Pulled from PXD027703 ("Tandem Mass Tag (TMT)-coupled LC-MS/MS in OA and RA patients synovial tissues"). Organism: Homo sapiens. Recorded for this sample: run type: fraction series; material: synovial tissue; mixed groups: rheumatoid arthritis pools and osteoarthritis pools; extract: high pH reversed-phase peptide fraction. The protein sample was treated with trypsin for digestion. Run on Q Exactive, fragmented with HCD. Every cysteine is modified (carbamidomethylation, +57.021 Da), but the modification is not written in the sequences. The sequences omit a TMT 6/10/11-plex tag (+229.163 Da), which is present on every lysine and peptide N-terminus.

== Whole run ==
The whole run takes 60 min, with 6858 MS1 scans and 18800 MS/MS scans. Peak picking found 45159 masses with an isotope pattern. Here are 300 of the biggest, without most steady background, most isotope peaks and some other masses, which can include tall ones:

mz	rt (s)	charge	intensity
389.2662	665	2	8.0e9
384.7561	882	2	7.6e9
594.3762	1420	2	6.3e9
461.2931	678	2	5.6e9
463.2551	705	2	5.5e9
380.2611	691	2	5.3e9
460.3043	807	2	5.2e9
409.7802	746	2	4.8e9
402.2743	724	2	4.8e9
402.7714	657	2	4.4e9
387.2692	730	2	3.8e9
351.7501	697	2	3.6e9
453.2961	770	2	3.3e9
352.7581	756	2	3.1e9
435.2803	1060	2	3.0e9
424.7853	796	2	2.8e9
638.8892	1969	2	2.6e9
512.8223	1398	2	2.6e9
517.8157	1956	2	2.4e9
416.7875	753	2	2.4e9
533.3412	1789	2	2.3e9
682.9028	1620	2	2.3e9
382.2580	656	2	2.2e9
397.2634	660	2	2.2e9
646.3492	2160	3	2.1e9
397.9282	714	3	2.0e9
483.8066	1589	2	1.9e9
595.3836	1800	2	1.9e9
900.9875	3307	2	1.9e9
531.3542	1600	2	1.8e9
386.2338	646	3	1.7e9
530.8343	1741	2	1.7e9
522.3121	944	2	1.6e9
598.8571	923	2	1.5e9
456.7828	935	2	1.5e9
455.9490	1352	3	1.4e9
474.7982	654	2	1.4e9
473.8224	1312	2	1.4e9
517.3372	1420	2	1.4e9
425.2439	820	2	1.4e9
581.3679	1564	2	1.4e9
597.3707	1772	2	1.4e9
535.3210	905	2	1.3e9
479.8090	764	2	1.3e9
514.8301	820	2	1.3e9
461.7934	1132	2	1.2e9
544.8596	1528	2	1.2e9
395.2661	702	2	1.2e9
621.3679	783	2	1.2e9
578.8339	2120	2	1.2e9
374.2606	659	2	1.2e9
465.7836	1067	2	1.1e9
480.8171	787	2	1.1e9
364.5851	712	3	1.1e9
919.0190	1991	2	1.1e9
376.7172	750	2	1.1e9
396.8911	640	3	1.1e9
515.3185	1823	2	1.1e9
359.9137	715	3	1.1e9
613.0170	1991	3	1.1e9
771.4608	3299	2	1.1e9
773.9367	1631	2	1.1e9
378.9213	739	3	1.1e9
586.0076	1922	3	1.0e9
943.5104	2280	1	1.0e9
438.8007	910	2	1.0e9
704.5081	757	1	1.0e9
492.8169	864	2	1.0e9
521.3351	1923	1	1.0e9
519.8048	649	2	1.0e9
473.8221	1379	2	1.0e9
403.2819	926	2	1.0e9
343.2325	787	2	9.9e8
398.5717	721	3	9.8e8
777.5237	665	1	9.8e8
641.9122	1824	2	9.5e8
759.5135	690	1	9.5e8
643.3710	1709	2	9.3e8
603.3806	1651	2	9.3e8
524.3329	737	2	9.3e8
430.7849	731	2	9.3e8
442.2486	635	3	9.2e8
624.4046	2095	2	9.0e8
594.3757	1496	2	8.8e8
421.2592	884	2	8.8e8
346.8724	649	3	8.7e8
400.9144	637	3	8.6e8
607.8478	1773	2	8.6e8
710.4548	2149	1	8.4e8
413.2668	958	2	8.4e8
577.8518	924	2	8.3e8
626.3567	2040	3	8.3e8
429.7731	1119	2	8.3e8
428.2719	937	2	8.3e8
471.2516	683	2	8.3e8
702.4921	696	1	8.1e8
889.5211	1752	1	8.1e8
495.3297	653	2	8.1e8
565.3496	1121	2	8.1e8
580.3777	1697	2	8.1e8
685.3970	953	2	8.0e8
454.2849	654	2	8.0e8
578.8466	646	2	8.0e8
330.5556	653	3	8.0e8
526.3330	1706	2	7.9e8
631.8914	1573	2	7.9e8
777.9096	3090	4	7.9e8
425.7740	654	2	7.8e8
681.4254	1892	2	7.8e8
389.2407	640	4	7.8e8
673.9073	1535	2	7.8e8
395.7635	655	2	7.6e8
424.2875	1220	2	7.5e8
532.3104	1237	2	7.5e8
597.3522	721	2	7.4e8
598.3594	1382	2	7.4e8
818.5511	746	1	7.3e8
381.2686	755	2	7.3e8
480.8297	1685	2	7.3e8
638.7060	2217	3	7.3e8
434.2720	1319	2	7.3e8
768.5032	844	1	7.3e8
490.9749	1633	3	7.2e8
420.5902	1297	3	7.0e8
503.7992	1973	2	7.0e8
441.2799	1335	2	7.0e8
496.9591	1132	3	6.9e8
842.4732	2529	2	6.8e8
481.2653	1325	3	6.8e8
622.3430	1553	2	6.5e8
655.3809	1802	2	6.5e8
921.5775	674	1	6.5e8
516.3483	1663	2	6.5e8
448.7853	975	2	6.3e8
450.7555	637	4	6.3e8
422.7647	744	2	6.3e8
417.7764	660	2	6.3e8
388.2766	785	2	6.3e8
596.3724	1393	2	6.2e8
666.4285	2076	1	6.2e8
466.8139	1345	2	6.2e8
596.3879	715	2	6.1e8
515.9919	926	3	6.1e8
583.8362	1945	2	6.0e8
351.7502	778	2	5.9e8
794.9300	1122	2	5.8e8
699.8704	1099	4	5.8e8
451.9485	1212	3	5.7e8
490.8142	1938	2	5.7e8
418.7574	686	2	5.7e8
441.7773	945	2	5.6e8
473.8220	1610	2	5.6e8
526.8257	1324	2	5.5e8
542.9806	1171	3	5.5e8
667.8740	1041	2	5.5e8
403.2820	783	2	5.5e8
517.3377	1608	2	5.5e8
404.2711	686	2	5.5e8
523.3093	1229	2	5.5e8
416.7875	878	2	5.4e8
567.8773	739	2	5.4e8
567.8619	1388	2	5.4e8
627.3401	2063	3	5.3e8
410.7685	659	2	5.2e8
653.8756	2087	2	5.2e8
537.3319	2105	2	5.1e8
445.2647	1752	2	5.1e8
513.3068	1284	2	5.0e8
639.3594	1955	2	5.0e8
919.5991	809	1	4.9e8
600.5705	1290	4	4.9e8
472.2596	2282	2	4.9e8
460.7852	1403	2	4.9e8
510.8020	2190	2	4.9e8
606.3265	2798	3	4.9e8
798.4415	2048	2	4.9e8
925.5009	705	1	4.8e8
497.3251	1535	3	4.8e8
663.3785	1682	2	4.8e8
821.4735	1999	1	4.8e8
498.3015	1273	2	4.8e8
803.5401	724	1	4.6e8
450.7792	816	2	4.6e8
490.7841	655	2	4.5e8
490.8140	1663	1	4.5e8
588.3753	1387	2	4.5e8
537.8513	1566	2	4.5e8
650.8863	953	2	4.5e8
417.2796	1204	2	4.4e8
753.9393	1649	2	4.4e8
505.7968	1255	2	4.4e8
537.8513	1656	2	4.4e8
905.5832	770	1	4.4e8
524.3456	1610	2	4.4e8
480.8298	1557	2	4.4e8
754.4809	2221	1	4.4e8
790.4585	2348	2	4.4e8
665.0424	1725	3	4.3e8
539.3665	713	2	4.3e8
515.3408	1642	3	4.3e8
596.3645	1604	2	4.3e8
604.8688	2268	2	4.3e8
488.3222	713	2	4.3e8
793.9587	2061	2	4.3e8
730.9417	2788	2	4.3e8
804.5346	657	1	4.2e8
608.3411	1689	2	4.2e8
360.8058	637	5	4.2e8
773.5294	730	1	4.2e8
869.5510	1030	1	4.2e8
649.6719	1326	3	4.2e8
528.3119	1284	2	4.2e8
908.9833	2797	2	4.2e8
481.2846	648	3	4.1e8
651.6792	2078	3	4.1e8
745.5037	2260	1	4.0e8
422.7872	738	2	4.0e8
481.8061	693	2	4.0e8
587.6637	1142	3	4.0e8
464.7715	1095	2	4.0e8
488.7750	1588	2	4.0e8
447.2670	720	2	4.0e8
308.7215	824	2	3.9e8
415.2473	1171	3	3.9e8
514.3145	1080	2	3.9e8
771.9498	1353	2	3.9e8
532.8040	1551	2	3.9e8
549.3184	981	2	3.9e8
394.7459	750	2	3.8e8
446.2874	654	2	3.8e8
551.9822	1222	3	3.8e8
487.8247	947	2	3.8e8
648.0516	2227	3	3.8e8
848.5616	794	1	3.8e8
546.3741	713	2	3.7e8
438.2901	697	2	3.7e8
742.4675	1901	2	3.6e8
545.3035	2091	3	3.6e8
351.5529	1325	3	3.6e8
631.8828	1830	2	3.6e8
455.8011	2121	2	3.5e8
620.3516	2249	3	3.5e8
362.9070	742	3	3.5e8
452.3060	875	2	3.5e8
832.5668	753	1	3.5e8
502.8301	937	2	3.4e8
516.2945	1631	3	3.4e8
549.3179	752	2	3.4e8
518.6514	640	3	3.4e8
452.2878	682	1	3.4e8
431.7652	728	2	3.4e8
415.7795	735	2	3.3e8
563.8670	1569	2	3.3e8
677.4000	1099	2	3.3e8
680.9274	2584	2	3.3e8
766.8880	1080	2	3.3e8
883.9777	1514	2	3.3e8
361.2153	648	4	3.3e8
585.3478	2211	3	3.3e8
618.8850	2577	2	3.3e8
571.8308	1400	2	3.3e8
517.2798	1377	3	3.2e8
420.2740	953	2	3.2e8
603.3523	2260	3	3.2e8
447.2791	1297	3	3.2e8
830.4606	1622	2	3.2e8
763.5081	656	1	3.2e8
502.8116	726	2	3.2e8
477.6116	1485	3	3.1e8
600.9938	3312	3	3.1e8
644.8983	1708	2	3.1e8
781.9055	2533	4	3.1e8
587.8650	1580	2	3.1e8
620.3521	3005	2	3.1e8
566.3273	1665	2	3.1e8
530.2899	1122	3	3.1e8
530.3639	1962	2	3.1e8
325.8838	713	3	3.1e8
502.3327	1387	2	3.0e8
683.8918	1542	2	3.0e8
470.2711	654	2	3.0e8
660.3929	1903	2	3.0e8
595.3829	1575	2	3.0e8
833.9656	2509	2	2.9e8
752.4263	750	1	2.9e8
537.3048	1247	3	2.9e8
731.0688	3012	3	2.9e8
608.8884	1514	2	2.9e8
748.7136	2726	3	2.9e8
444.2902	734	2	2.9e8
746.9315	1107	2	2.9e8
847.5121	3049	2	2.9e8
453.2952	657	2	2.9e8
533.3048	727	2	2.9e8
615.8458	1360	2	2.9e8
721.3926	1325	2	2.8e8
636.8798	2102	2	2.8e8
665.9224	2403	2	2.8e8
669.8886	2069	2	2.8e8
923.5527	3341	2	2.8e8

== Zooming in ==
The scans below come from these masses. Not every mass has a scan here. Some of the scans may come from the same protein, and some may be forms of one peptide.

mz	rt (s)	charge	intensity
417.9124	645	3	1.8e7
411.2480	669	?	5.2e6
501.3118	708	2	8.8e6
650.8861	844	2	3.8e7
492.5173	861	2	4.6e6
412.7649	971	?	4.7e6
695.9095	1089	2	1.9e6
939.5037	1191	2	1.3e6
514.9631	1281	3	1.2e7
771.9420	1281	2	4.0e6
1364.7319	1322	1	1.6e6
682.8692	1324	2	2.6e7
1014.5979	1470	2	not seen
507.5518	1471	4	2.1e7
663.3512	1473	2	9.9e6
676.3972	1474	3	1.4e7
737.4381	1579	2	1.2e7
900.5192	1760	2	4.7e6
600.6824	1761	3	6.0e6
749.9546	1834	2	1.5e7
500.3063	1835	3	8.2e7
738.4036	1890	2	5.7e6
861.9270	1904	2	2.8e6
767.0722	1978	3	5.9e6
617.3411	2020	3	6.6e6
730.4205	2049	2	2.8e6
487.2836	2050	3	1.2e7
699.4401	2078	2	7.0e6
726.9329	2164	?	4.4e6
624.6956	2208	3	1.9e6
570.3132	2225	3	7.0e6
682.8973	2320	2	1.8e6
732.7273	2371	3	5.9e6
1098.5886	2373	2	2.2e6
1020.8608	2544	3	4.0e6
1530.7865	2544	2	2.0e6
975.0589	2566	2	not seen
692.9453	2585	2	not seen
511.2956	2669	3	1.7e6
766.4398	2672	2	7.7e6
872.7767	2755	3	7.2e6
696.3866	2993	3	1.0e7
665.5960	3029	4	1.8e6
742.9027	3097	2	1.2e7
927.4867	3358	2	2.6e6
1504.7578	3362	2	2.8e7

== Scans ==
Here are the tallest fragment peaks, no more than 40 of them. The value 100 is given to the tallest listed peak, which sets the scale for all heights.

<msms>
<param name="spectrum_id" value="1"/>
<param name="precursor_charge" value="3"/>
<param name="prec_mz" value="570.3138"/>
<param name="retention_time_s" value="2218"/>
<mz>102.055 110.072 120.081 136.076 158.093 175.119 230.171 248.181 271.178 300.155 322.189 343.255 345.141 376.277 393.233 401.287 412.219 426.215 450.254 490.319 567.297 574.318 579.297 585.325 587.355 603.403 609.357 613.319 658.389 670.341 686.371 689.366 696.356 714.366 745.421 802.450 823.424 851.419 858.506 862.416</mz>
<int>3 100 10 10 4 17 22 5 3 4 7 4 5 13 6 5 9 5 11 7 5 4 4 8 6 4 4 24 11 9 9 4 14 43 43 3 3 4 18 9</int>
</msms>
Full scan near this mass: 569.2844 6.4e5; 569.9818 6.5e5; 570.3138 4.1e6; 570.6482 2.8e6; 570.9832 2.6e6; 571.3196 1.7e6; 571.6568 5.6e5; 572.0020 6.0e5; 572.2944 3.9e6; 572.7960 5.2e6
Likeliest peptide: YGYTHLSAGELLR (confidence 99%)
Protein: UMP-CMP kinase (CMPK1, P30085)
Interpreted peaks:
110.072 → imm H
714.366 → b4
745.421 → y7
613.319 → b3
230.171 → intact tag
858.506 → y8
175.119 → y1
696.356 → b4-H2O
658.389 → y6
450.254 → b2
136.076 → imm Y
686.371 → a4
585.325 → a3
587.355 → y5
393.233 → b1
426.215 → b5²⁺
401.287 → y3
345.141 → int SAGE
851.419 → b5
158.093 → y1-NH3
300.155 → int GEL
102.055 → imm E
271.178 → y2-NH3

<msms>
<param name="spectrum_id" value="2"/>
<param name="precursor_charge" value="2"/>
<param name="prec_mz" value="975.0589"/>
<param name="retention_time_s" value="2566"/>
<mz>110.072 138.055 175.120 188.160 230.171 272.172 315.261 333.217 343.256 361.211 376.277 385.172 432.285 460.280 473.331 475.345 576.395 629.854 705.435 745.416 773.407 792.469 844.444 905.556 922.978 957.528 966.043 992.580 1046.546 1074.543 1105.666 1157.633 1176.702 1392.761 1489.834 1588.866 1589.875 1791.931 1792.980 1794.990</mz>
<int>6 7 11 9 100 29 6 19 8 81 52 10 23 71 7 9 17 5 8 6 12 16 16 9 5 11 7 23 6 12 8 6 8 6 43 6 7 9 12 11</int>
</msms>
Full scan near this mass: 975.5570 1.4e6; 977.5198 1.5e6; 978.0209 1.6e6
Likeliest peptide: MVPSEAISLSETVK (confidence 99%)
Protein: CD109 antigen (CD109, Q6YHK3)
Interpreted peaks:
230.171 → intact tag
361.211 → b1
460.280 → b2
376.277 → y1
1489.834 → y12
992.580 → y7
432.285 → a2
333.217 → a1
576.395 → y3
792.469 → y5
844.444 → b6
773.407 → b5
957.528 → b7
385.172 → int PSEA
475.345 → y2
905.556 → y6
1176.702 → y9
705.435 → y4
1105.666 → y8
966.043 → p-H2O²⁺
1157.633 → b9
745.416 → y12²⁺

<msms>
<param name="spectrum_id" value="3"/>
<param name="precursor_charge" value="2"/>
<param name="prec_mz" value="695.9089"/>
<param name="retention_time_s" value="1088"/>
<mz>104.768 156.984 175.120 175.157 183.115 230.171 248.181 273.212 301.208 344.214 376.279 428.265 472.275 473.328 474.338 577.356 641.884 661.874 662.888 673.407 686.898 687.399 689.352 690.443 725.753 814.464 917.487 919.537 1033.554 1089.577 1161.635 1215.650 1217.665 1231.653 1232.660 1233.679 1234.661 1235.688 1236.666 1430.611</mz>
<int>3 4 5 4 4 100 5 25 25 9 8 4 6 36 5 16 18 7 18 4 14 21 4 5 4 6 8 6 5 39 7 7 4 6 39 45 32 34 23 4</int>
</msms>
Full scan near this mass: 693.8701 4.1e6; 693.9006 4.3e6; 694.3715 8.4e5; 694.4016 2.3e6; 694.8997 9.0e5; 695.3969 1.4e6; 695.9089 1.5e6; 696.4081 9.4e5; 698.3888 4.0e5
Likeliest peptide: NQTQLSNK (confidence 70%)
Protein: Serine/threonine-protein kinase 10 (STK10, O94804), if the peptide is right
Interpreted peaks:
230.171 → intact tag
687.399 → p-NH3²⁺
577.356 → y3
686.898 → p-H2O²⁺
344.214 → b1
376.279 → y1
814.464 → b5
472.275 → b2
919.537 → y6
690.443 → y4
673.407 → y4-NH3

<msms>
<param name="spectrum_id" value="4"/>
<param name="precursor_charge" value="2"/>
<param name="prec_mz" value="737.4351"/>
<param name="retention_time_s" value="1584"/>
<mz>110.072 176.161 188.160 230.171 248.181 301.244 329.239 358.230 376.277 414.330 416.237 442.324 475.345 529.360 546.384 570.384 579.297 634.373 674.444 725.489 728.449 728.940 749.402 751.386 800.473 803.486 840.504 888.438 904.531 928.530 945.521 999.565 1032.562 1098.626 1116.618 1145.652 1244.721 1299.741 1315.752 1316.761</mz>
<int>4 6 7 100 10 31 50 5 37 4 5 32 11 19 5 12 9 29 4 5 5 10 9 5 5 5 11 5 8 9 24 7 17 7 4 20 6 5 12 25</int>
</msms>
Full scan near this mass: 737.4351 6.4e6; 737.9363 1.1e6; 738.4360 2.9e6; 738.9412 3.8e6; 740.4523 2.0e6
Likeliest peptide: VLSPVDSGNK (confidence 90%)
Protein: Spectrin beta chain, erythrocytic (SPTB, P11277)
Interpreted peaks:
230.171 → intact tag
329.239 → b1
376.277 → y1
442.324 → b2
301.244 → a1
634.373 → y4
945.521 → y7
529.360 → b3
1032.562 → y8
840.504 → b6
749.402 → y5
414.330 → a2
Probable second peptide in the scan: VLQTEQAVK/2 at m/z 737.46, with y2 475.345, y3 546.384, b3 570.384, y4 674.444, b5 800.473, y5 803.486, y6 904.531, b6 928.530, b7 999.565

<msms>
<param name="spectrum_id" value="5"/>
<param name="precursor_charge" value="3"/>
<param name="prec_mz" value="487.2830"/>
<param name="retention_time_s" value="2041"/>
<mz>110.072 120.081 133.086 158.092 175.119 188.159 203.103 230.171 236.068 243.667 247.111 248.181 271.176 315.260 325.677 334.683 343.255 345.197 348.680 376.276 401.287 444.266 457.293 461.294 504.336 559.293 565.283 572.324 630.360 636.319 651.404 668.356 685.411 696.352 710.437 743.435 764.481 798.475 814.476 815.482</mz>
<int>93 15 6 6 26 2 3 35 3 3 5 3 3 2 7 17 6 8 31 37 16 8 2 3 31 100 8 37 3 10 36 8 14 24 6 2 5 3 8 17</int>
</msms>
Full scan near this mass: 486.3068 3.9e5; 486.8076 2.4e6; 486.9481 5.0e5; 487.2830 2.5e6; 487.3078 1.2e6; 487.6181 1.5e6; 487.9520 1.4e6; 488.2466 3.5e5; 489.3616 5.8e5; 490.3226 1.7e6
Likeliest peptide: DVDHLFQK (confidence 99%)
Protein: Guanylate-binding protein 1 (GBP1, P32455) (or a close relative)
Interpreted peaks:
559.293 → b3
110.072 → imm H
376.276 → y1
651.404 → y3
230.171 → intact tag
348.680 → b4²⁺
504.336 → y2
696.352 → b4
120.081 → imm F
345.197 → b1
444.266 → b2
668.356 → a4
764.481 → y4

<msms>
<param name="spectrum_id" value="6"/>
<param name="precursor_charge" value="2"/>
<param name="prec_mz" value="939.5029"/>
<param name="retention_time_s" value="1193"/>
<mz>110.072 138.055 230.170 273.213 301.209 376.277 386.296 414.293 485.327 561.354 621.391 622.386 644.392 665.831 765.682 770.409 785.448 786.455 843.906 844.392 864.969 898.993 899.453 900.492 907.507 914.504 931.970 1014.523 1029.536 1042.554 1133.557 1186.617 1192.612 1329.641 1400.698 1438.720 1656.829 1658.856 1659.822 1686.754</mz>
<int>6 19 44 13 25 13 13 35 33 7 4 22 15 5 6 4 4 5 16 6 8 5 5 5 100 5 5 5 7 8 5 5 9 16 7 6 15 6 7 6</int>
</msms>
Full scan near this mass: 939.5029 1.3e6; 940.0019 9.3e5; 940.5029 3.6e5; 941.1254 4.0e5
Likeliest peptide: AIAHYEQQM[Oxidation]GQK (confidence 99%)
Protein: Guanylate-binding protein 1 (GBP1, P32455) (or a close relative)
Interpreted peaks:
907.507 → p-CH4SO²⁺
230.170 → intact tag
414.293 → b2
485.327 → b3
301.209 → b1
622.386 → b4
644.392 → y4-CH4SO
273.213 → a1
376.277 → y1
386.296 → a2
1192.612 → y8-CH4SO
1042.554 → b7
561.354 → y3
110.072 → imm H
914.504 → b6
785.448 → b5

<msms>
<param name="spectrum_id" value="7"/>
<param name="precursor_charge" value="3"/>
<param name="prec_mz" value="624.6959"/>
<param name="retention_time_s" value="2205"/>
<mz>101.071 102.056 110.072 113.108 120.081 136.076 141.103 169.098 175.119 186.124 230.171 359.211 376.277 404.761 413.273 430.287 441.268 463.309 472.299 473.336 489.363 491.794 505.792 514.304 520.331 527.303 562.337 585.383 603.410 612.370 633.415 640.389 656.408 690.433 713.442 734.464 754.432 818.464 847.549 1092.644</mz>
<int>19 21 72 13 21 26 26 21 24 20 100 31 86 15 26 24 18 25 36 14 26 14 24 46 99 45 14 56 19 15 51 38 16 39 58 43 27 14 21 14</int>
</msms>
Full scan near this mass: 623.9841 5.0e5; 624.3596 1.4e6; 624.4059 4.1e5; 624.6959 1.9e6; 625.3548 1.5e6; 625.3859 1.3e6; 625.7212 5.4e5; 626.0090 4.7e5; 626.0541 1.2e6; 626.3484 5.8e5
Likeliest peptide: none found

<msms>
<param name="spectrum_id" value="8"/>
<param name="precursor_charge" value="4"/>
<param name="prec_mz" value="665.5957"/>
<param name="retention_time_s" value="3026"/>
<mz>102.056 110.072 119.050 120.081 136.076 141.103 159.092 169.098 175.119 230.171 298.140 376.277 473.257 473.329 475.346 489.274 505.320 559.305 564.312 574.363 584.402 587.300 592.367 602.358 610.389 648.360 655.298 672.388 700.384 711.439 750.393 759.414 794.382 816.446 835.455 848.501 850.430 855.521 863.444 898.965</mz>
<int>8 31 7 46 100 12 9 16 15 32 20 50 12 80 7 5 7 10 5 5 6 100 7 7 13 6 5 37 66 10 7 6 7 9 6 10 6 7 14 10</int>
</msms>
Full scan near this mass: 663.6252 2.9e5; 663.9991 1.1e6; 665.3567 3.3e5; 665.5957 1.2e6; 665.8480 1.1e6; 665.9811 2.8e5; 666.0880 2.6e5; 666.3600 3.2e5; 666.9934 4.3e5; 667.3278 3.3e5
Likeliest peptide: GGENIYPAELEDFFHTHPK (confidence 99%)
Protein: Medium-chain acyl-CoA ligase ACSF2, mitochondrial (ACSF2, Q96CM8)
Interpreted peaks:
136.076 → imm Y
587.300 → b4
473.329 → y2
700.384 → b5
376.277 → y1
120.081 → imm F
672.388 → a5
230.171 → intact tag
110.072 → imm H
298.140 → int PAE
169.098 → int PA
863.444 → b6
610.389 → y3
141.103 → int PA-CO
473.257 → b3
559.305 → a4
848.501 → y5
711.439 → y4
898.965 → y13²⁺
102.056 → imm E
750.393 → y10²⁺
850.430 → y12²⁺
835.455 → a6
655.298 → int PAELED

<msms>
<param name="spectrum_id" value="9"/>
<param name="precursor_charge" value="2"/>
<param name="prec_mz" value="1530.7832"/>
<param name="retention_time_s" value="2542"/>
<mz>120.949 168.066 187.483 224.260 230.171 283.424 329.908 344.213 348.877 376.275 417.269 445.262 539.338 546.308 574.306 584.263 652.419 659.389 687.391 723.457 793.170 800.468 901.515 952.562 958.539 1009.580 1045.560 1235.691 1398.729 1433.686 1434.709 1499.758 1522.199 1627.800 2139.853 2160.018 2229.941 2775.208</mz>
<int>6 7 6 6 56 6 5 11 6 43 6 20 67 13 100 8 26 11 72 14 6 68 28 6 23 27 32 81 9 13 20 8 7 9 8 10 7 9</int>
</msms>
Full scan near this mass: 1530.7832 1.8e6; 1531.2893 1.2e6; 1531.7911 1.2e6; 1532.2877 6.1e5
Likeliest peptide: NTEILTGSWSDQTYPEGTQAIYK (confidence 99%)
Protein: Complement factor H (CFH, P08603)
Interpreted peaks:
574.306 → b3
1235.691 → y9
687.391 → b4
800.468 → b5
539.338 → y2
230.171 → intact tag
376.275 → y1
1045.560 → b8
901.515 → b6
1009.580 → y7
652.419 → y3
958.539 → b7
445.262 → b2
723.457 → y4
1433.686 → b11
546.308 → a3
659.389 → a4
344.213 → b1
2160.018 → y17
1398.729 → y10
584.263 → int PEGTQA
952.562 → y6
417.269 → a2

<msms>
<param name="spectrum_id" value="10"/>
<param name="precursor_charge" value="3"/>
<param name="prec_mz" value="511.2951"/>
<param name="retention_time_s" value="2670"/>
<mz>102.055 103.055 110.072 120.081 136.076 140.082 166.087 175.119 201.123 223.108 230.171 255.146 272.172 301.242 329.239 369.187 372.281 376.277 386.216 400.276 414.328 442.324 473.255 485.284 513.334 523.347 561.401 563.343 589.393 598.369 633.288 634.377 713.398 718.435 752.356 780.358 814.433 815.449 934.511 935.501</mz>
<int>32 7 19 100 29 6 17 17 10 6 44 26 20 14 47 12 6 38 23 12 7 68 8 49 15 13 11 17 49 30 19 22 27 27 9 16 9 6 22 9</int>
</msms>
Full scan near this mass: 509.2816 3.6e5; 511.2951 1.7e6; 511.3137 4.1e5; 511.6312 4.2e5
Likeliest peptide: VLFETDLVNPR (confidence 99%)
Protein: Nidogen-1 (NID1, P14543)
Interpreted peaks:
120.081 → imm F
442.324 → b2
589.393 → b3
485.284 → y4
329.239 → b1
230.171 → intact tag
102.055 → imm E
598.369 → y5
718.435 → b4
713.398 → y6
255.146 → y2-NH3
386.216 → y3
934.511 → b6
272.172 → y2
175.119 → y1
301.242 → a1
369.187 → y3-NH3
561.401 → a3
414.328 → a2

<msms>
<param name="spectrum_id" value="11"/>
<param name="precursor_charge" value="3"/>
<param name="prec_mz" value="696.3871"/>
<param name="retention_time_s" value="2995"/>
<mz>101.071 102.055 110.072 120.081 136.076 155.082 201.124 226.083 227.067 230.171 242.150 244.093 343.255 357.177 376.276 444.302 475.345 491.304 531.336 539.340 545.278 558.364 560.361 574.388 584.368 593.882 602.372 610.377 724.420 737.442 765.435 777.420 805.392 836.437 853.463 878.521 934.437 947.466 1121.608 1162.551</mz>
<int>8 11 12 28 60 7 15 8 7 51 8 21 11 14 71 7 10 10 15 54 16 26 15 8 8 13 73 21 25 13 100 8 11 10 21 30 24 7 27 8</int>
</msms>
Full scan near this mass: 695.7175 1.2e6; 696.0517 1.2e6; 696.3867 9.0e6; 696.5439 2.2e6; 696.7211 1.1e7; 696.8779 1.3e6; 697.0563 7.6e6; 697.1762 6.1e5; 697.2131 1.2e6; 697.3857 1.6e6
Likeliest peptide: ITSAYLQDIENAYK (confidence 99%)
Protein: NADH dehydrogenase [ubiquinone] 1 alpha subcomplex subunit 10, mitochondrial (NDUFA10, O95299)
Interpreted peaks:
765.435 → b5
602.372 → b4
376.276 → y1
136.076 → imm Y
539.340 → y2
230.171 → intact tag
878.521 → b6
1121.608 → b8
724.420 → y4
853.463 → y5
244.093 → int QD
610.377 → y3
531.336 → b3
357.177 → int LQD
737.442 → a5
343.255 → b1
102.055 → imm E
836.437 → y5-NH3
242.150 → int LQ
101.071 → imm Q
584.368 → b4-H2O
444.302 → b2

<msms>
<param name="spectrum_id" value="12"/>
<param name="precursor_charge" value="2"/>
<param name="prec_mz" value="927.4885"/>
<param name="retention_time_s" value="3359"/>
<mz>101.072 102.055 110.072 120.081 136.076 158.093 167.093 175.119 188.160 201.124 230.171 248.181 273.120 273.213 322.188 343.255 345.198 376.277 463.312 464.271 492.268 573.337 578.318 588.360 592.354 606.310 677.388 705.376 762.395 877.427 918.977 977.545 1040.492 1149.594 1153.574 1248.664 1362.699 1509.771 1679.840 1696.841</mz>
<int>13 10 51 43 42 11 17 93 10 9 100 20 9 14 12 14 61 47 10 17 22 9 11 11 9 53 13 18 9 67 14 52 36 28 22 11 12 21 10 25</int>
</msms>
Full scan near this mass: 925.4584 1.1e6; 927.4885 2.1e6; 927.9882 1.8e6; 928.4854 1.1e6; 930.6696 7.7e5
Likeliest peptide: DFNVGDYIQAVLDR (confidence 99%)
Protein: Glycogen phosphorylase, liver form (PYGL, P06737)
Interpreted peaks:
230.171 → intact tag
175.119 → y1
877.427 → b6
345.198 → b1
606.310 → b3
977.545 → y8
120.081 → imm F
136.076 → imm Y
1040.492 → b7
1149.594 → y10
1153.574 → b8
492.268 → b2
1509.771 → y13
705.376 → b4
464.271 → a2
918.977 → p-NH3²⁺
677.388 → a4
101.072 → imm Q
1362.699 → y12
158.093 → y1-NH3
1248.664 → y11
578.318 → a3
1679.840 → b13
273.120 → y2-NH3
573.337 → y5
762.395 → b5

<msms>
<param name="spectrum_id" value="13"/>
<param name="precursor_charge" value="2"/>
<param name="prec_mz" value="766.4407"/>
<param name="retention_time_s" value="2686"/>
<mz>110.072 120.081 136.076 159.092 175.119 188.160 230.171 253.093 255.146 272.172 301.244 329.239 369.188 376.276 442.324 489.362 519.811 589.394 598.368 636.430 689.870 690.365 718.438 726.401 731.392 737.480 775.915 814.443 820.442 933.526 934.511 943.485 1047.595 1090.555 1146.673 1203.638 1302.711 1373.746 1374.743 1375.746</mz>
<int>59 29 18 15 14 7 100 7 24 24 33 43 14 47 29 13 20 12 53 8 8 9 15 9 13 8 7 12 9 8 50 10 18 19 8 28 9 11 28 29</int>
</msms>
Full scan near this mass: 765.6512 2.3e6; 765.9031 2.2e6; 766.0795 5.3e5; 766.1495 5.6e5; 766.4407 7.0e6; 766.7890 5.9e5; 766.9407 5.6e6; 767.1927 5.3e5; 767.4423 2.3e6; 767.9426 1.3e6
Same neutral mass as scan 10, at another charge and at about the same time. The peaks in common include scan 10's b1, b2, b3, b4, b6, y1, y2 and y5.
Likeliest peptide: VLFETDLVNPR (confidence 99%)
Protein: Nidogen-1 (NID1, P14543)
Interpreted peaks:
230.171 → intact tag
598.368 → y5
934.511 → b6
329.239 → b1
301.244 → a1
442.324 → b2
120.081 → imm F
1203.638 → y10
255.146 → y2-NH3
272.172 → y2
1090.555 → y9
1047.595 → b7
718.438 → b4
369.188 → y3-NH3
175.119 → y1
589.394 → b3
814.443 → y7
943.485 → y8
1146.673 → b8

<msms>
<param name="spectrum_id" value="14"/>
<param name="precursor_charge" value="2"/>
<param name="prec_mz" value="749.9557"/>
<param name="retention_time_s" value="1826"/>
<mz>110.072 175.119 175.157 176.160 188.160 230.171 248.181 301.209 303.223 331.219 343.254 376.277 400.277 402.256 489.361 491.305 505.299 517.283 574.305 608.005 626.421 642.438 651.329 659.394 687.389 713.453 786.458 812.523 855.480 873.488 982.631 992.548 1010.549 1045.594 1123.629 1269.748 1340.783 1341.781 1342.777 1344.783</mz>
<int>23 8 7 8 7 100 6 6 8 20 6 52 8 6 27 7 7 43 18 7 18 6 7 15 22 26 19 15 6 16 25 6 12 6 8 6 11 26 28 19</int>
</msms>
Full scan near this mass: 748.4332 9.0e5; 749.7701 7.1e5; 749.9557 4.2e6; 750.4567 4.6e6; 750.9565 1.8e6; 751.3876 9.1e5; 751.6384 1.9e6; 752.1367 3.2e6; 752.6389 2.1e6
Likeliest peptide: TADGIVSHLK (confidence 99%)
Protein: Protein disulfide-isomerase A3 (PDIA3, P30101)
Interpreted peaks:
230.171 → intact tag
376.277 → y1
517.283 → b3
489.361 → y2
713.453 → y4
982.631 → y7
110.072 → imm H
687.389 → b5
331.219 → b1
786.458 → b6
574.305 → b4
626.421 → y3
873.488 → b7
812.523 → y5
659.394 → a5
1010.549 → b8
303.223 → a1
1123.629 → b9
855.480 → b7-H2O
402.256 → b2
992.548 → b8-H2O

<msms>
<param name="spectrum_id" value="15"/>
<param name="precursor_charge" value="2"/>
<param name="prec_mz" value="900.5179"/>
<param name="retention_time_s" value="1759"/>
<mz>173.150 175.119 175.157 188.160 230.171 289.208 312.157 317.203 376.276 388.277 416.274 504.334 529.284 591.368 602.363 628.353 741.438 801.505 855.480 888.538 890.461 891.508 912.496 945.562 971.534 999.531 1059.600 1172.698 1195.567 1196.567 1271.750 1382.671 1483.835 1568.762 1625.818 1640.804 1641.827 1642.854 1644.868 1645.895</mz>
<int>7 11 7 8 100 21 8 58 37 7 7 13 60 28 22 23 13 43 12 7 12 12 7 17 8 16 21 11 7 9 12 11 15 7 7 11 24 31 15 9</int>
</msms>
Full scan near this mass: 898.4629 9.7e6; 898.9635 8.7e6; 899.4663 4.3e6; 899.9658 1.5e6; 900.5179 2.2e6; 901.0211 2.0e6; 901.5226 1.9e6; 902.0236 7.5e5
Likeliest peptide: SPDVINGSPISQK (confidence 99%)
Protein: Complement factor H (CFH, P08603)
Interpreted peaks:
230.171 → intact tag
529.284 → b3
317.203 → b1
801.505 → y5
376.276 → y1
591.368 → y3
628.353 → b4
289.208 → a1
1059.600 → y8
945.562 → y7
999.531 → b8
1483.835 → y12
741.438 → b5
504.334 → y2
891.508 → p-H2O²⁺
1271.750 → y10
855.480 → b6
1172.698 → y9
312.157 → int PDV
971.534 → a8
888.538 → y6
912.496 → b7

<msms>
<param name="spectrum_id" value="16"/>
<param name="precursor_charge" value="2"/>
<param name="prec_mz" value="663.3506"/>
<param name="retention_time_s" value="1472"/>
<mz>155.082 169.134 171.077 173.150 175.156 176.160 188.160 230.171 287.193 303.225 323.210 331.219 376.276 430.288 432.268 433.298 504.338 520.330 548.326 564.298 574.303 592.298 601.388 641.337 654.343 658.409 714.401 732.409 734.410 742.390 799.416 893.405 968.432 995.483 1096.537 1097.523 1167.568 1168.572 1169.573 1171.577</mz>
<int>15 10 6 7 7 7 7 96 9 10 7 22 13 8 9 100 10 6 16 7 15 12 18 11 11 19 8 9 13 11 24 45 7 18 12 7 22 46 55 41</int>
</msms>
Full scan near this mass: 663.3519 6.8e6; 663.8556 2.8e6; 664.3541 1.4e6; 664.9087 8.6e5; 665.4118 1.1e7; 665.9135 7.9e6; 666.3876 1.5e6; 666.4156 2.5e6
Likeliest peptide: TTCWDGK (confidence 99%)
Protein: Complement factor H (CFH, P08603) (or a close relative)
Interpreted peaks:
433.298 → y2
230.171 → intact tag
893.405 → b5
331.219 → b1
995.483 → y6
548.326 → y3
734.410 → y4
376.276 → y1
592.298 → b3
654.343 → p-H2O²⁺
303.225 → a1
432.268 → b2
564.298 → a3

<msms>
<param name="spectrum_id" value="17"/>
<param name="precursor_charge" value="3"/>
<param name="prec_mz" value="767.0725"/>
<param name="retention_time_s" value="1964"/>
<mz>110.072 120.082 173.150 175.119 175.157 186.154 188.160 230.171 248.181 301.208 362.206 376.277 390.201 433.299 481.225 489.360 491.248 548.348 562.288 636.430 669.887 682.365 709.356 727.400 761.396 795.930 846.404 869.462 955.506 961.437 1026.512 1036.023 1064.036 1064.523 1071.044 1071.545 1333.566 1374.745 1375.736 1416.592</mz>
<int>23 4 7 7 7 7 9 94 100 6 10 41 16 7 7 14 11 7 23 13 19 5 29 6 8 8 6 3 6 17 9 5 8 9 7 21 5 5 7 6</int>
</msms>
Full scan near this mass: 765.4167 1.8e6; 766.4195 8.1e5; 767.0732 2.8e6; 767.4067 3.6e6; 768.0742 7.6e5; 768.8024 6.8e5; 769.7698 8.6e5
Likeliest peptide: not identified

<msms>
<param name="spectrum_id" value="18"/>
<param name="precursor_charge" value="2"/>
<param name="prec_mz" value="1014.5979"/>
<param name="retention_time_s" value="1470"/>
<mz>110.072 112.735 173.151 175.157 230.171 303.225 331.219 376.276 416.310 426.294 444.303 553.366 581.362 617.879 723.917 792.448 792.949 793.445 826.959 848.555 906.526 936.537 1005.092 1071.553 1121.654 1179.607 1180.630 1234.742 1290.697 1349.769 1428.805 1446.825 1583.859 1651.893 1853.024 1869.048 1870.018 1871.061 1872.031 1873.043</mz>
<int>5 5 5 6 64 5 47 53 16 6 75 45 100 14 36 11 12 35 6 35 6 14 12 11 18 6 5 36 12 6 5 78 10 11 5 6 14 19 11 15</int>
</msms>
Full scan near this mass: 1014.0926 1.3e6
Likeliest peptide: TLHPDLGTDKDK picked at isotope +1 (confidence 99%)
Protein: L-lactate dehydrogenase A chain (LDHA, P00338)
Interpreted peaks:
581.362 → b3
1446.825 → y9
444.303 → b2
230.171 → intact tag
376.276 → y1
331.219 → b1
553.366 → a3
723.917 → y9²⁺
1234.742 → y7
793.445 → b5
848.555 → y3
1121.654 → y6
416.310 → a2
617.879 → y7²⁺
792.949 → y10²⁺ M+1
1005.092 → p-H2O²⁺
792.448 → y10²⁺
1651.893 → b11
1179.607 → b9
906.526 → b6
426.294 → b2-H2O
1349.769 → y8
1428.805 → y9-H2O
303.225 → a1
110.072 → imm H

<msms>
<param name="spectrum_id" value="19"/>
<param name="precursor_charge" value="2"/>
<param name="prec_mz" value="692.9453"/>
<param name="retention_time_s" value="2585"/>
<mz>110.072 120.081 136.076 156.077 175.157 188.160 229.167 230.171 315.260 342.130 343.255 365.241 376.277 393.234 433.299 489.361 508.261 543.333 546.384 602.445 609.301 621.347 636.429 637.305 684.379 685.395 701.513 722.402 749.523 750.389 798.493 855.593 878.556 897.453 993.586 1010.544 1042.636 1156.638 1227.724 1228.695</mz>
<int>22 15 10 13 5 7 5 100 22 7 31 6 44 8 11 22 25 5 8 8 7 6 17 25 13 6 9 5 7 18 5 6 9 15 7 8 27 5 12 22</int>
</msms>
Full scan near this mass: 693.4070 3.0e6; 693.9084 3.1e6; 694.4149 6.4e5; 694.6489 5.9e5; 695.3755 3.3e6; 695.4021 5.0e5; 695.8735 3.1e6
Likeliest peptide: LPEDVLLK (confidence 99%)
Protein: Geranylgeranyl transferase type-2 subunit alpha (RABGGTA, Q92696)
Interpreted peaks:
230.171 → intact tag
376.277 → y1
343.255 → b1
1042.636 → y7
315.260 → a1
489.361 → y2
684.379 → b4
701.513 → y4
602.445 → y3
342.130 → int PED

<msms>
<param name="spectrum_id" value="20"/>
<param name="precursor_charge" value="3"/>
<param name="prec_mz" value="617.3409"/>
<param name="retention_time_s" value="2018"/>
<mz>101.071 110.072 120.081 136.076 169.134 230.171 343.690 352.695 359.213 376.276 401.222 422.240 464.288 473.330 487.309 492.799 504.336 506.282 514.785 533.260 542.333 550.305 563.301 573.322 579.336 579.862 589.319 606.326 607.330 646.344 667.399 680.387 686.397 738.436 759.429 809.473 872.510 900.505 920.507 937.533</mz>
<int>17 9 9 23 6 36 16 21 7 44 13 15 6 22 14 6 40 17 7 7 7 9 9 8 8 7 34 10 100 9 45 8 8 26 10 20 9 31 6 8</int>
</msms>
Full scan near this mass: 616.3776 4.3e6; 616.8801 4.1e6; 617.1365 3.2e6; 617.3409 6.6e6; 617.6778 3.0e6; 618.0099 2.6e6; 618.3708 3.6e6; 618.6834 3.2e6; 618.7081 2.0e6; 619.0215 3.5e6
Likeliest peptide: NQTLQNEILGHTPR (confidence 60%)
Protein: Spectrin beta chain, erythrocytic (SPTB, P11277), if the peptide is right
Interpreted peaks:
230.171 → intact tag
101.071 → imm Q
110.072 → imm H
680.387 → y6
573.322 → b3
686.397 → b4

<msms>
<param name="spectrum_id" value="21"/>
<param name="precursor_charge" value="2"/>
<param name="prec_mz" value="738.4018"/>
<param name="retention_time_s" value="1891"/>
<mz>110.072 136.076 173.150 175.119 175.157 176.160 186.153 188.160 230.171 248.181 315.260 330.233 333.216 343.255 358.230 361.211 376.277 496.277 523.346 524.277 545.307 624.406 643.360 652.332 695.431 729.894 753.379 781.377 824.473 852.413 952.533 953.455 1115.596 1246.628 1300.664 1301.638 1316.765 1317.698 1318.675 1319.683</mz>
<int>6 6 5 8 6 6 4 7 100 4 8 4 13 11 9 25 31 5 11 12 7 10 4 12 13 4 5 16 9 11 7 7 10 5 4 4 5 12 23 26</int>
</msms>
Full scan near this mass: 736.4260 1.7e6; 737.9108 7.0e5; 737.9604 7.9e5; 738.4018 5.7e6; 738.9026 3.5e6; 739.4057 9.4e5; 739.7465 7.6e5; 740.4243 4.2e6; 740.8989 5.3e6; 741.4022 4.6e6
Likeliest peptide: MYQEATFK (confidence 99%)
Protein: Serpin B9 (SERPINB9, P50453)
Interpreted peaks:
230.171 → intact tag
376.277 → y1
361.211 → b1
781.377 → b4
333.216 → a1
695.431 → y4
652.332 → b3
524.277 → b2
523.346 → y2
852.413 → b5
1115.596 → y7
824.473 → y5
953.455 → b6
952.533 → y6
136.076 → imm Y
753.379 → a4
496.277 → a2
729.894 → p-NH3²⁺

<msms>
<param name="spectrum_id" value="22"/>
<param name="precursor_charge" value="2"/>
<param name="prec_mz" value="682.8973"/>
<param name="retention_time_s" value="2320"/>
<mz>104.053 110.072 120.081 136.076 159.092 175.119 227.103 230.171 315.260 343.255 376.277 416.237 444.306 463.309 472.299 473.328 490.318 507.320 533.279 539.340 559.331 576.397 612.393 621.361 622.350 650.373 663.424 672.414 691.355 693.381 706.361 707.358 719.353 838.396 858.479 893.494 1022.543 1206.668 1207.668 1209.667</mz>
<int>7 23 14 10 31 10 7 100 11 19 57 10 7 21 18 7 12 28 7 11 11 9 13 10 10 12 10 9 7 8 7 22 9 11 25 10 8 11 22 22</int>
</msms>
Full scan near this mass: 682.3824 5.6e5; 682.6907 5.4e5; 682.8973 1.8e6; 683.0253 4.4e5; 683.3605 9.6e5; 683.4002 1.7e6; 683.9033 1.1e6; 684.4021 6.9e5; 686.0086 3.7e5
Likeliest peptide: LESIADMK (confidence 99%)
Protein: Vacuolar protein sorting-associated protein 45 (VPS45, Q9NRW7)
Interpreted peaks:
230.171 → intact tag
376.277 → y1
507.320 → y2
858.479 → b6
343.255 → b1
472.299 → b2
315.260 → a1
559.331 → b3
622.350 → y3
893.494 → y6
672.414 → b4
1022.543 → y7
693.381 → y4
104.053 → imm M
444.306 → a2

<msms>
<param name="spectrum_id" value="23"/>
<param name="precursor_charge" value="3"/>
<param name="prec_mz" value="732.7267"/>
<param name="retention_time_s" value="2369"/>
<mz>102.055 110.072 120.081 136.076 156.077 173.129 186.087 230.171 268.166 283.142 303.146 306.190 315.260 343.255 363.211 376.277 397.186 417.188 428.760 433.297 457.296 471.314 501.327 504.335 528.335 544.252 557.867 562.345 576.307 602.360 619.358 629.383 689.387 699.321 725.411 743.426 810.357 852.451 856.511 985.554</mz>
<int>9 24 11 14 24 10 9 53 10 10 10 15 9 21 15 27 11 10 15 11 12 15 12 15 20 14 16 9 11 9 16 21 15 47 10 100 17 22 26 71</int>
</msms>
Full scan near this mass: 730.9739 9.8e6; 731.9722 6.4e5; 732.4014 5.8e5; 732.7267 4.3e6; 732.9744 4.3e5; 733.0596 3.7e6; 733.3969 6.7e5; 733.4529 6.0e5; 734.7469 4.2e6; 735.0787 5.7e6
Likeliest peptide: LNATNIELATVQPGQNFH (confidence 99%)
Protein: Proteasome subunit alpha type-5 (PSMA5, P28066)
Interpreted peaks:
743.426 → b5
985.554 → b7
230.171 → intact tag
699.321 → y6
856.511 → b6
110.072 → imm H
156.077 → y1
629.383 → b4
343.255 → b1
528.335 → b3
810.357 → y7-NH3
544.252 → int PGQNF
457.296 → b2
397.186 → int PGQN
120.081 → imm F
303.146 → y2
417.188 → y3
283.142 → int QPG
725.411 → b5-H2O
315.260 → a1
186.087 → int NA
102.055 → imm E

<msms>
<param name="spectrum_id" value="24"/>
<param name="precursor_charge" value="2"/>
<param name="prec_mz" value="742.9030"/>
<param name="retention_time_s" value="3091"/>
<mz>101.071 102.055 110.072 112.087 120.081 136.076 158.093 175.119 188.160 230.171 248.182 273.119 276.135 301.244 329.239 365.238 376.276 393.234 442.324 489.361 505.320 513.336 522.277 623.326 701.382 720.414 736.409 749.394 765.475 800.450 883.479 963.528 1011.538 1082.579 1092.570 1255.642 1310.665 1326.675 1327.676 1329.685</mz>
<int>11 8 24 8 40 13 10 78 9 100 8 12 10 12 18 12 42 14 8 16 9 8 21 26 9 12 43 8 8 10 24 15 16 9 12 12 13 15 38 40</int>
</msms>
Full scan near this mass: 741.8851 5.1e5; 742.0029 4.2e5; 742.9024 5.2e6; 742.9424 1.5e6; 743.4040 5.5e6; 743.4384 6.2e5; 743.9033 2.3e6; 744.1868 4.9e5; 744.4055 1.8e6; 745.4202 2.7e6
Likeliest peptide: YETLFQALDR (confidence 99%)
Protein: Mitochondrial adenyl nucleotide antiporter SLC25A24 (SLC25A24, Q6NUK1)
Interpreted peaks:
230.171 → intact tag
175.119 → y1
736.409 → b4
120.081 → imm F
623.326 → b3
883.479 → b5
522.277 → b2
1011.538 → b6
963.528 → y8
393.234 → b1
136.076 → imm Y
365.238 → a1
273.119 → y2-NH3
1092.570 → y9
101.071 → imm Q
158.093 → y1-NH3
276.135 → int FQ
1082.579 → b7
112.087 → imm R-NH3
102.055 → imm E
749.394 → y6

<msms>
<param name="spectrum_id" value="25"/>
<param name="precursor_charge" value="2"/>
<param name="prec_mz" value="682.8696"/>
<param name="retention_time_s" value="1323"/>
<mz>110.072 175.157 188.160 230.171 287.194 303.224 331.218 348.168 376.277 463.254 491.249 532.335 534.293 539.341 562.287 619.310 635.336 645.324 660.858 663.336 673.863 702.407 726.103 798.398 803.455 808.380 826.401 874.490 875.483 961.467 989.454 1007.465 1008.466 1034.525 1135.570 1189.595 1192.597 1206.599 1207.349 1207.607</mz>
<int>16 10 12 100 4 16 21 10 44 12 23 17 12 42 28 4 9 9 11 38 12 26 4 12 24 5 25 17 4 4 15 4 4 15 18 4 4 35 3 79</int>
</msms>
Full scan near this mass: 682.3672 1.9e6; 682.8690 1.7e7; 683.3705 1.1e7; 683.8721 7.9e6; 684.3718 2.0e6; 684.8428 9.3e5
Likeliest peptide: TCATYYK (confidence 99%)
Protein: Complement factor H (CFH, P08603)
Interpreted peaks:
230.171 → intact tag
376.277 → y1
539.341 → y2
663.336 → b4
562.287 → b3
702.407 → y3
826.401 → b5
803.455 → y4
491.249 → b2
331.218 → b1
874.490 → y5
303.224 → a1
1034.525 → y6
989.454 → b6
463.254 → a2
534.293 → a3
673.863 → p-H2O²⁺
645.324 → b4-H2O
808.380 → b5-H2O
961.467 → a6

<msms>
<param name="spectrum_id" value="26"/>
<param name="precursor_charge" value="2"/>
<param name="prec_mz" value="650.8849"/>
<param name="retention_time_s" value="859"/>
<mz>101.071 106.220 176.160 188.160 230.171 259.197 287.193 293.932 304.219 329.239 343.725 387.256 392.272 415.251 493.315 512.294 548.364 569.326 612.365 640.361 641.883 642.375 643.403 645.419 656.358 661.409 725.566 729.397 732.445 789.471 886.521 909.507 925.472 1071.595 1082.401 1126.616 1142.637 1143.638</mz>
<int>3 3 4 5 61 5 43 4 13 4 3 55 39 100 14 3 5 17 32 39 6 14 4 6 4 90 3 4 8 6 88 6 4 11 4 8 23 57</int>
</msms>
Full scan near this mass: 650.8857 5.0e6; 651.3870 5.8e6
Likeliest peptide: GQPGAVGEK (confidence 99%)
Protein: Collagen alpha-3(V) chain (COL5A3, P25940)
Interpreted peaks:
415.251 → b2
661.409 → y4
886.521 → y7
230.171 → intact tag
387.256 → a2
287.193 → b1
640.361 → b5
612.365 → a5
569.326 → b4
642.375 → p-NH3²⁺
732.445 → y5
641.883 → p-H2O²⁺
789.471 → y6
259.197 → a1
643.403 → y4-H2O
101.071 → imm Q

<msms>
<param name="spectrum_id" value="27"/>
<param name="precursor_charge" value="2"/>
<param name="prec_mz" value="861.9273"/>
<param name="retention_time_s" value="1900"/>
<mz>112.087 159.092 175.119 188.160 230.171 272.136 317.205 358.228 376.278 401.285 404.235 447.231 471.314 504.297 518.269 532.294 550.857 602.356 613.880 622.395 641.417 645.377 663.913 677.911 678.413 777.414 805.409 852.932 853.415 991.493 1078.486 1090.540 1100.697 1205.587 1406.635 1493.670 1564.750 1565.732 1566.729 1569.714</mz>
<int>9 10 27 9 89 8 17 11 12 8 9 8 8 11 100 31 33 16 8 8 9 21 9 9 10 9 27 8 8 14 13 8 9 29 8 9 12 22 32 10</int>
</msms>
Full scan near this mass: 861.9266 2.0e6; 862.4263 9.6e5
Likeliest peptide: SSQLCWVDAGTNR (confidence 99%)
Protein: Nidogen-1 (NID1, P14543)
Interpreted peaks:
518.269 → y5
230.171 → intact tag
532.294 → b3
1205.587 → b8
805.409 → b5
175.119 → y1
645.377 → b4
317.205 → b1
991.493 → b6
1078.486 → y9
504.297 → a3
159.092 → imm W
404.235 → b2
777.414 → a5
112.087 → imm R-NH3
853.415 → p-NH3²⁺
1406.635 → y12
447.231 → y4
272.136 → y2-NH3
852.932 → p-H2O²⁺

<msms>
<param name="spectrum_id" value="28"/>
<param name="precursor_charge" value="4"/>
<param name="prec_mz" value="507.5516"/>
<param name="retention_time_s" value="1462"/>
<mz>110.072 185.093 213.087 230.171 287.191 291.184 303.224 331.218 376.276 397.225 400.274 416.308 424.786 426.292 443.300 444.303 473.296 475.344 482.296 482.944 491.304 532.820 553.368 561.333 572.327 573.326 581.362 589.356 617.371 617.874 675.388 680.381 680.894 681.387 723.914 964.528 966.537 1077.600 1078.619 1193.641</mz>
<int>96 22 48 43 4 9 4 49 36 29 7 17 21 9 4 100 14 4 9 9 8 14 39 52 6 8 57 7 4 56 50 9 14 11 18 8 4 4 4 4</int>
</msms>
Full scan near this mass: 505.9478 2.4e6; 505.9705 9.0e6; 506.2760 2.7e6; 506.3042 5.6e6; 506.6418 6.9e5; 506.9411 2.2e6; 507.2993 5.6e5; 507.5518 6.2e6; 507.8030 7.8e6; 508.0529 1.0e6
Likeliest peptide: TLHPDLGTDKDK (confidence 99%)
Protein: L-lactate dehydrogenase A chain (LDHA, P00338)
Interpreted peaks:
444.303 → b2
110.072 → imm H
581.362 → b3
617.874 → y7²⁺
561.333 → y6²⁺
675.388 → y8²⁺
331.218 → b1
213.087 → int PD
230.171 → intact tag
553.368 → a3
376.276 → y1
397.225 → b5²⁺
185.093 → int PD-CO
424.786 → y3²⁺
723.914 → y9²⁺
416.308 → a2
532.820 → y5²⁺
473.296 → y2-H2O
482.296 → y4²⁺
291.184 → b3²⁺
426.292 → b2-H2O
482.944 → y9³⁺
491.304 → y2
303.224 → a1

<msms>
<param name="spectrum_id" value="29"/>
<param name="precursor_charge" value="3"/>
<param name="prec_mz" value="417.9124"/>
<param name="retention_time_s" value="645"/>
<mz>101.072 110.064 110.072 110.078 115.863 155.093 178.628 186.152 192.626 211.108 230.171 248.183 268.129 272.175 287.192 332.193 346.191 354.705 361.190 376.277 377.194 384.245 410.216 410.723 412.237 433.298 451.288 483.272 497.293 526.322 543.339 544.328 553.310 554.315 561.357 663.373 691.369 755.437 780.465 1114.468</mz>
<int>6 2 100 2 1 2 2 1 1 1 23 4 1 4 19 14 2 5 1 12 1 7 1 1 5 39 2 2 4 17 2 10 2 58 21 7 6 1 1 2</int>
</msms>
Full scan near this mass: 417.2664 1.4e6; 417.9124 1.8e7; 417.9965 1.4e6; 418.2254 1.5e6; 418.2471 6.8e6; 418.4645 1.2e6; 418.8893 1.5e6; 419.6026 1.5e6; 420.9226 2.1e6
Likeliest peptide: GPP[Oxidation]GHQGK (confidence 90%)
Protein: Collagen alpha-3(V) chain (COL5A3, P25940)
Interpreted peaks:
110.072 → imm H
554.315 → b4
433.298 → y2
230.171 → intact tag
561.357 → y3
287.192 → b1
526.322 → a4
376.277 → y1
544.328 → y3-NH3
384.245 → b2
691.369 → b5
101.072 → imm Q
412.237 → p-NH3³⁺
497.293 → b3
483.272 → y7²⁺
346.191 → b5²⁺
410.216 → b6²⁺
268.129 → int PP[Oxidation]G
211.108 → int PP[Oxidation]
755.437 → y5

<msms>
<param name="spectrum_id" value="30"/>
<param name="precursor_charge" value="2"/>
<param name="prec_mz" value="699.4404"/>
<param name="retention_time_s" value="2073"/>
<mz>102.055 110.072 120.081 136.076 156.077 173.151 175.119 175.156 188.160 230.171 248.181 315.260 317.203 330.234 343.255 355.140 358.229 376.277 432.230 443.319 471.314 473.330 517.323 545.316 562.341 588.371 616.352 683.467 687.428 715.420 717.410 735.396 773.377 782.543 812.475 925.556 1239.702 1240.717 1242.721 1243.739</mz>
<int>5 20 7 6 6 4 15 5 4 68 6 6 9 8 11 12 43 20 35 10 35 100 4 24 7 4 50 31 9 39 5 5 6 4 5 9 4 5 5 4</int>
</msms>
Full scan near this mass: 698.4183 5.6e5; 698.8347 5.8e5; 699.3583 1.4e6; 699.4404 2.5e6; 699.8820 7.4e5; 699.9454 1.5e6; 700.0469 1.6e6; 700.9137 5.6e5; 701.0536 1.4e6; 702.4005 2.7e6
Likeliest peptide: SDIAVPIPK (confidence 99%)
Protein: Quinone oxidoreductase (CRYZ, Q08257)
Interpreted peaks:
473.330 → y2
230.171 → intact tag
616.352 → b4
715.420 → b5
432.230 → b2
683.467 → y4
545.316 → b3
376.277 → y1
925.556 → b7
317.203 → b1
687.428 → a5
812.475 → b6
517.323 → a3
782.543 → y5

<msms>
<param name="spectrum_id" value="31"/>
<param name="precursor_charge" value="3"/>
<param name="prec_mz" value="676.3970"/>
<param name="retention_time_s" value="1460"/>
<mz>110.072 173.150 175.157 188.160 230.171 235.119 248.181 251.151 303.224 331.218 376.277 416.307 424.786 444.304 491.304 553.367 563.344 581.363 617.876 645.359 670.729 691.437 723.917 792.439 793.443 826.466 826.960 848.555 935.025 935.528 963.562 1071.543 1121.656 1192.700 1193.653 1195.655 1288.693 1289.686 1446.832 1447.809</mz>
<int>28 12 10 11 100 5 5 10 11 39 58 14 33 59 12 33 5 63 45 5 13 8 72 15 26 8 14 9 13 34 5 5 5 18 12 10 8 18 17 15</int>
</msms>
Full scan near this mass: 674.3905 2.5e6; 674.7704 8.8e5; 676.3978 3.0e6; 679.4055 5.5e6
Same neutral mass as scan 28, in a different charge state and at about the same time. Shared peaks include scan 28's b1, b2, b3, y1, y2, y3²⁺, y7²⁺ and y9²⁺.
Likeliest peptide: TLHPDLGTDKDK (confidence 99%)
Protein: L-lactate dehydrogenase A chain (LDHA, P00338)
Interpreted peaks:
230.171 → intact tag
723.917 → y9²⁺
581.363 → b3
444.304 → b2
376.277 → y1
617.876 → y7²⁺
331.218 → b1
553.367 → a3
424.786 → y3²⁺
110.072 → imm H
793.443 → b5
1446.832 → y9
792.439 → y10²⁺
416.307 → a2
670.729 → p-NH3³⁺
491.304 → y2
303.224 → a1
251.151 → int LH
848.555 → y3
826.466 → b11²⁺
1121.656 → y6
235.119 → int HP

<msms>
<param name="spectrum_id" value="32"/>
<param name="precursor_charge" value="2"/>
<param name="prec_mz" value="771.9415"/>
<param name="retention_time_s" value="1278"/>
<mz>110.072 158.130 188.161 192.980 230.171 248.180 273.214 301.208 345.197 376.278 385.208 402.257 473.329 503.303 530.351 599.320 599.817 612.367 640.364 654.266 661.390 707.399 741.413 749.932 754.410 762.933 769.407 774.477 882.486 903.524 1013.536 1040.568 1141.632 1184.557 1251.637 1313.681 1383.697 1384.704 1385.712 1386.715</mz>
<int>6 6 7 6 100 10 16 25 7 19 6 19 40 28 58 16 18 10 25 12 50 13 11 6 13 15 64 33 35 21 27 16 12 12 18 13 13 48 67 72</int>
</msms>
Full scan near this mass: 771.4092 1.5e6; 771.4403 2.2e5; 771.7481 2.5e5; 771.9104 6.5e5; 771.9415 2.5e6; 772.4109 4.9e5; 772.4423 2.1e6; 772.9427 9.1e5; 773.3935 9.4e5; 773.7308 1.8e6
Likeliest peptide: ATTHEIMGPK (confidence 99%)
Protein: Phosphatidylinositol-binding clathrin assembly protein (PICALM, Q13492)
Interpreted peaks:
230.171 → intact tag
769.407 → b5
530.351 → y3
661.390 → y4
473.329 → y2
882.486 → b6
774.477 → y5
503.303 → b3
1013.536 → b7
640.364 → b4
301.208 → b1
903.524 → y6
402.257 → b2
376.278 → y1
1040.568 → y7
273.214 → a1
762.933 → p-H2O²⁺
1141.632 → y8
741.413 → a5
612.367 → a4
385.208 → b5²⁺
110.072 → imm H

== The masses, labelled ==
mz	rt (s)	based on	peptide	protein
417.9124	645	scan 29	GPP[Oxidation]GHQGK	COL5A3
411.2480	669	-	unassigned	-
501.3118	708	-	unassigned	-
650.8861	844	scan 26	GQPGAVGEK	COL5A3
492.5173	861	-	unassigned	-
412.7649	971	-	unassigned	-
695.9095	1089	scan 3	NQTQLSNK (uncertain)	STK10, if the peptide is right
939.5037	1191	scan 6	AIAHYEQQM[Oxidation]GQK	GBP1 (or a close relative)
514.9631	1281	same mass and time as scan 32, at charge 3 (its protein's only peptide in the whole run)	ATTHEIMGPK	PICALM (rests on one peptide)
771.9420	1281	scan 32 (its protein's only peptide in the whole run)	ATTHEIMGPK	PICALM (rests on one peptide)
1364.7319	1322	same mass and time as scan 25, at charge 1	TCATYYK	CFH
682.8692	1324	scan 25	TCATYYK	CFH
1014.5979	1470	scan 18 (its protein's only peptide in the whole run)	TLHPDLGTDKDK picked at isotope +1	LDHA (rests on one peptide)
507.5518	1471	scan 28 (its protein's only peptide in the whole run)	TLHPDLGTDKDK	LDHA (rests on one peptide)
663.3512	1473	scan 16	TTCWDGK	CFH (or a close relative)
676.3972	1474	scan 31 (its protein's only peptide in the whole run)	TLHPDLGTDKDK	LDHA (rests on one peptide)
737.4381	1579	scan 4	VLSPVDSGNK	SPTB
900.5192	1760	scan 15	SPDVINGSPISQK	CFH
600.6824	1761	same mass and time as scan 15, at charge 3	SPDVINGSPISQK	CFH
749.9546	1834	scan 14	TADGIVSHLK	PDIA3
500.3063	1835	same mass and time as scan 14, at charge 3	TADGIVSHLK	PDIA3
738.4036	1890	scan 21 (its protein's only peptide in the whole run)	MYQEATFK	SERPINB9 (rests on one peptide)
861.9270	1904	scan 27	SSQLCWVDAGTNR	NID1
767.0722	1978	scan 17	unassigned	-
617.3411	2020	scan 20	NQTLQNEILGHTPR (uncertain)	SPTB, if the peptide is right
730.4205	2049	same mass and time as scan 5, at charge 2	DVDHLFQK	GBP1 (or a close relative)
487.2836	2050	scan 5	DVDHLFQK	GBP1 (or a close relative)
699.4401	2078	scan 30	SDIAVPIPK	CRYZ
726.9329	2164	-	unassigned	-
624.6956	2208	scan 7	unassigned	-
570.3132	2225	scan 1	YGYTHLSAGELLR	CMPK1
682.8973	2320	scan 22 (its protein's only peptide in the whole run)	LESIADMK	VPS45 (rests on one peptide)
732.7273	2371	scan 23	LNATNIELATVQPGQNFH	PSMA5
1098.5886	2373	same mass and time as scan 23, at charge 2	LNATNIELATVQPGQNFH	PSMA5
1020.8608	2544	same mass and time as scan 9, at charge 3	NTEILTGSWSDQTYPEGTQAIYK	CFH
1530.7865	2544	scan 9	NTEILTGSWSDQTYPEGTQAIYK	CFH
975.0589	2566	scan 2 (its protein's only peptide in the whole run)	MVPSEAISLSETVK	CD109 (rests on one peptide)
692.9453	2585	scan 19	LPEDVLLK	RABGGTA
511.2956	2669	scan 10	VLFETDLVNPR	NID1
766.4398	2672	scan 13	VLFETDLVNPR	NID1
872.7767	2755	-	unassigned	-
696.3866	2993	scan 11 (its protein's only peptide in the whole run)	ITSAYLQDIENAYK	NDUFA10 (rests on one peptide)
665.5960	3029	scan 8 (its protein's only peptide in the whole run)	GGENIYPAELEDFFHTHPK	ACSF2 (rests on one peptide)
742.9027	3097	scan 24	YETLFQALDR	SLC25A24
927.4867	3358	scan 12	DFNVGDYIQAVLDR	PYGL
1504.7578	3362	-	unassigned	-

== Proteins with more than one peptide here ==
- Scans 5 and 6: 2 peptides of Guanylate-binding protein 1 (GBP1, P32455). These scans cover residues 331-342 and 375-382 of its 592 residues. Each could also come from a close relative.
- Scans 9, 15, 16 and 25: 4 peptides of Complement factor H (CFH, P08603). These scans cover residues 29-51, 212-224, 1017-1023 and 1216-1222 of its 1231 residues. 1 of the peptides could also come from a close relative.
- Scans 10, 13 and 27: 2 peptides of Nidogen-1 (NID1, P14543). These scans cover residues 1057-1067 and 1120-1132 of its 1247 residues.
- Scans 26 and 29: 2 peptides of Collagen alpha-3(V) chain (COL5A3, P25940). These scans cover residues 884-891 and 1196-1204 of its 1745 residues.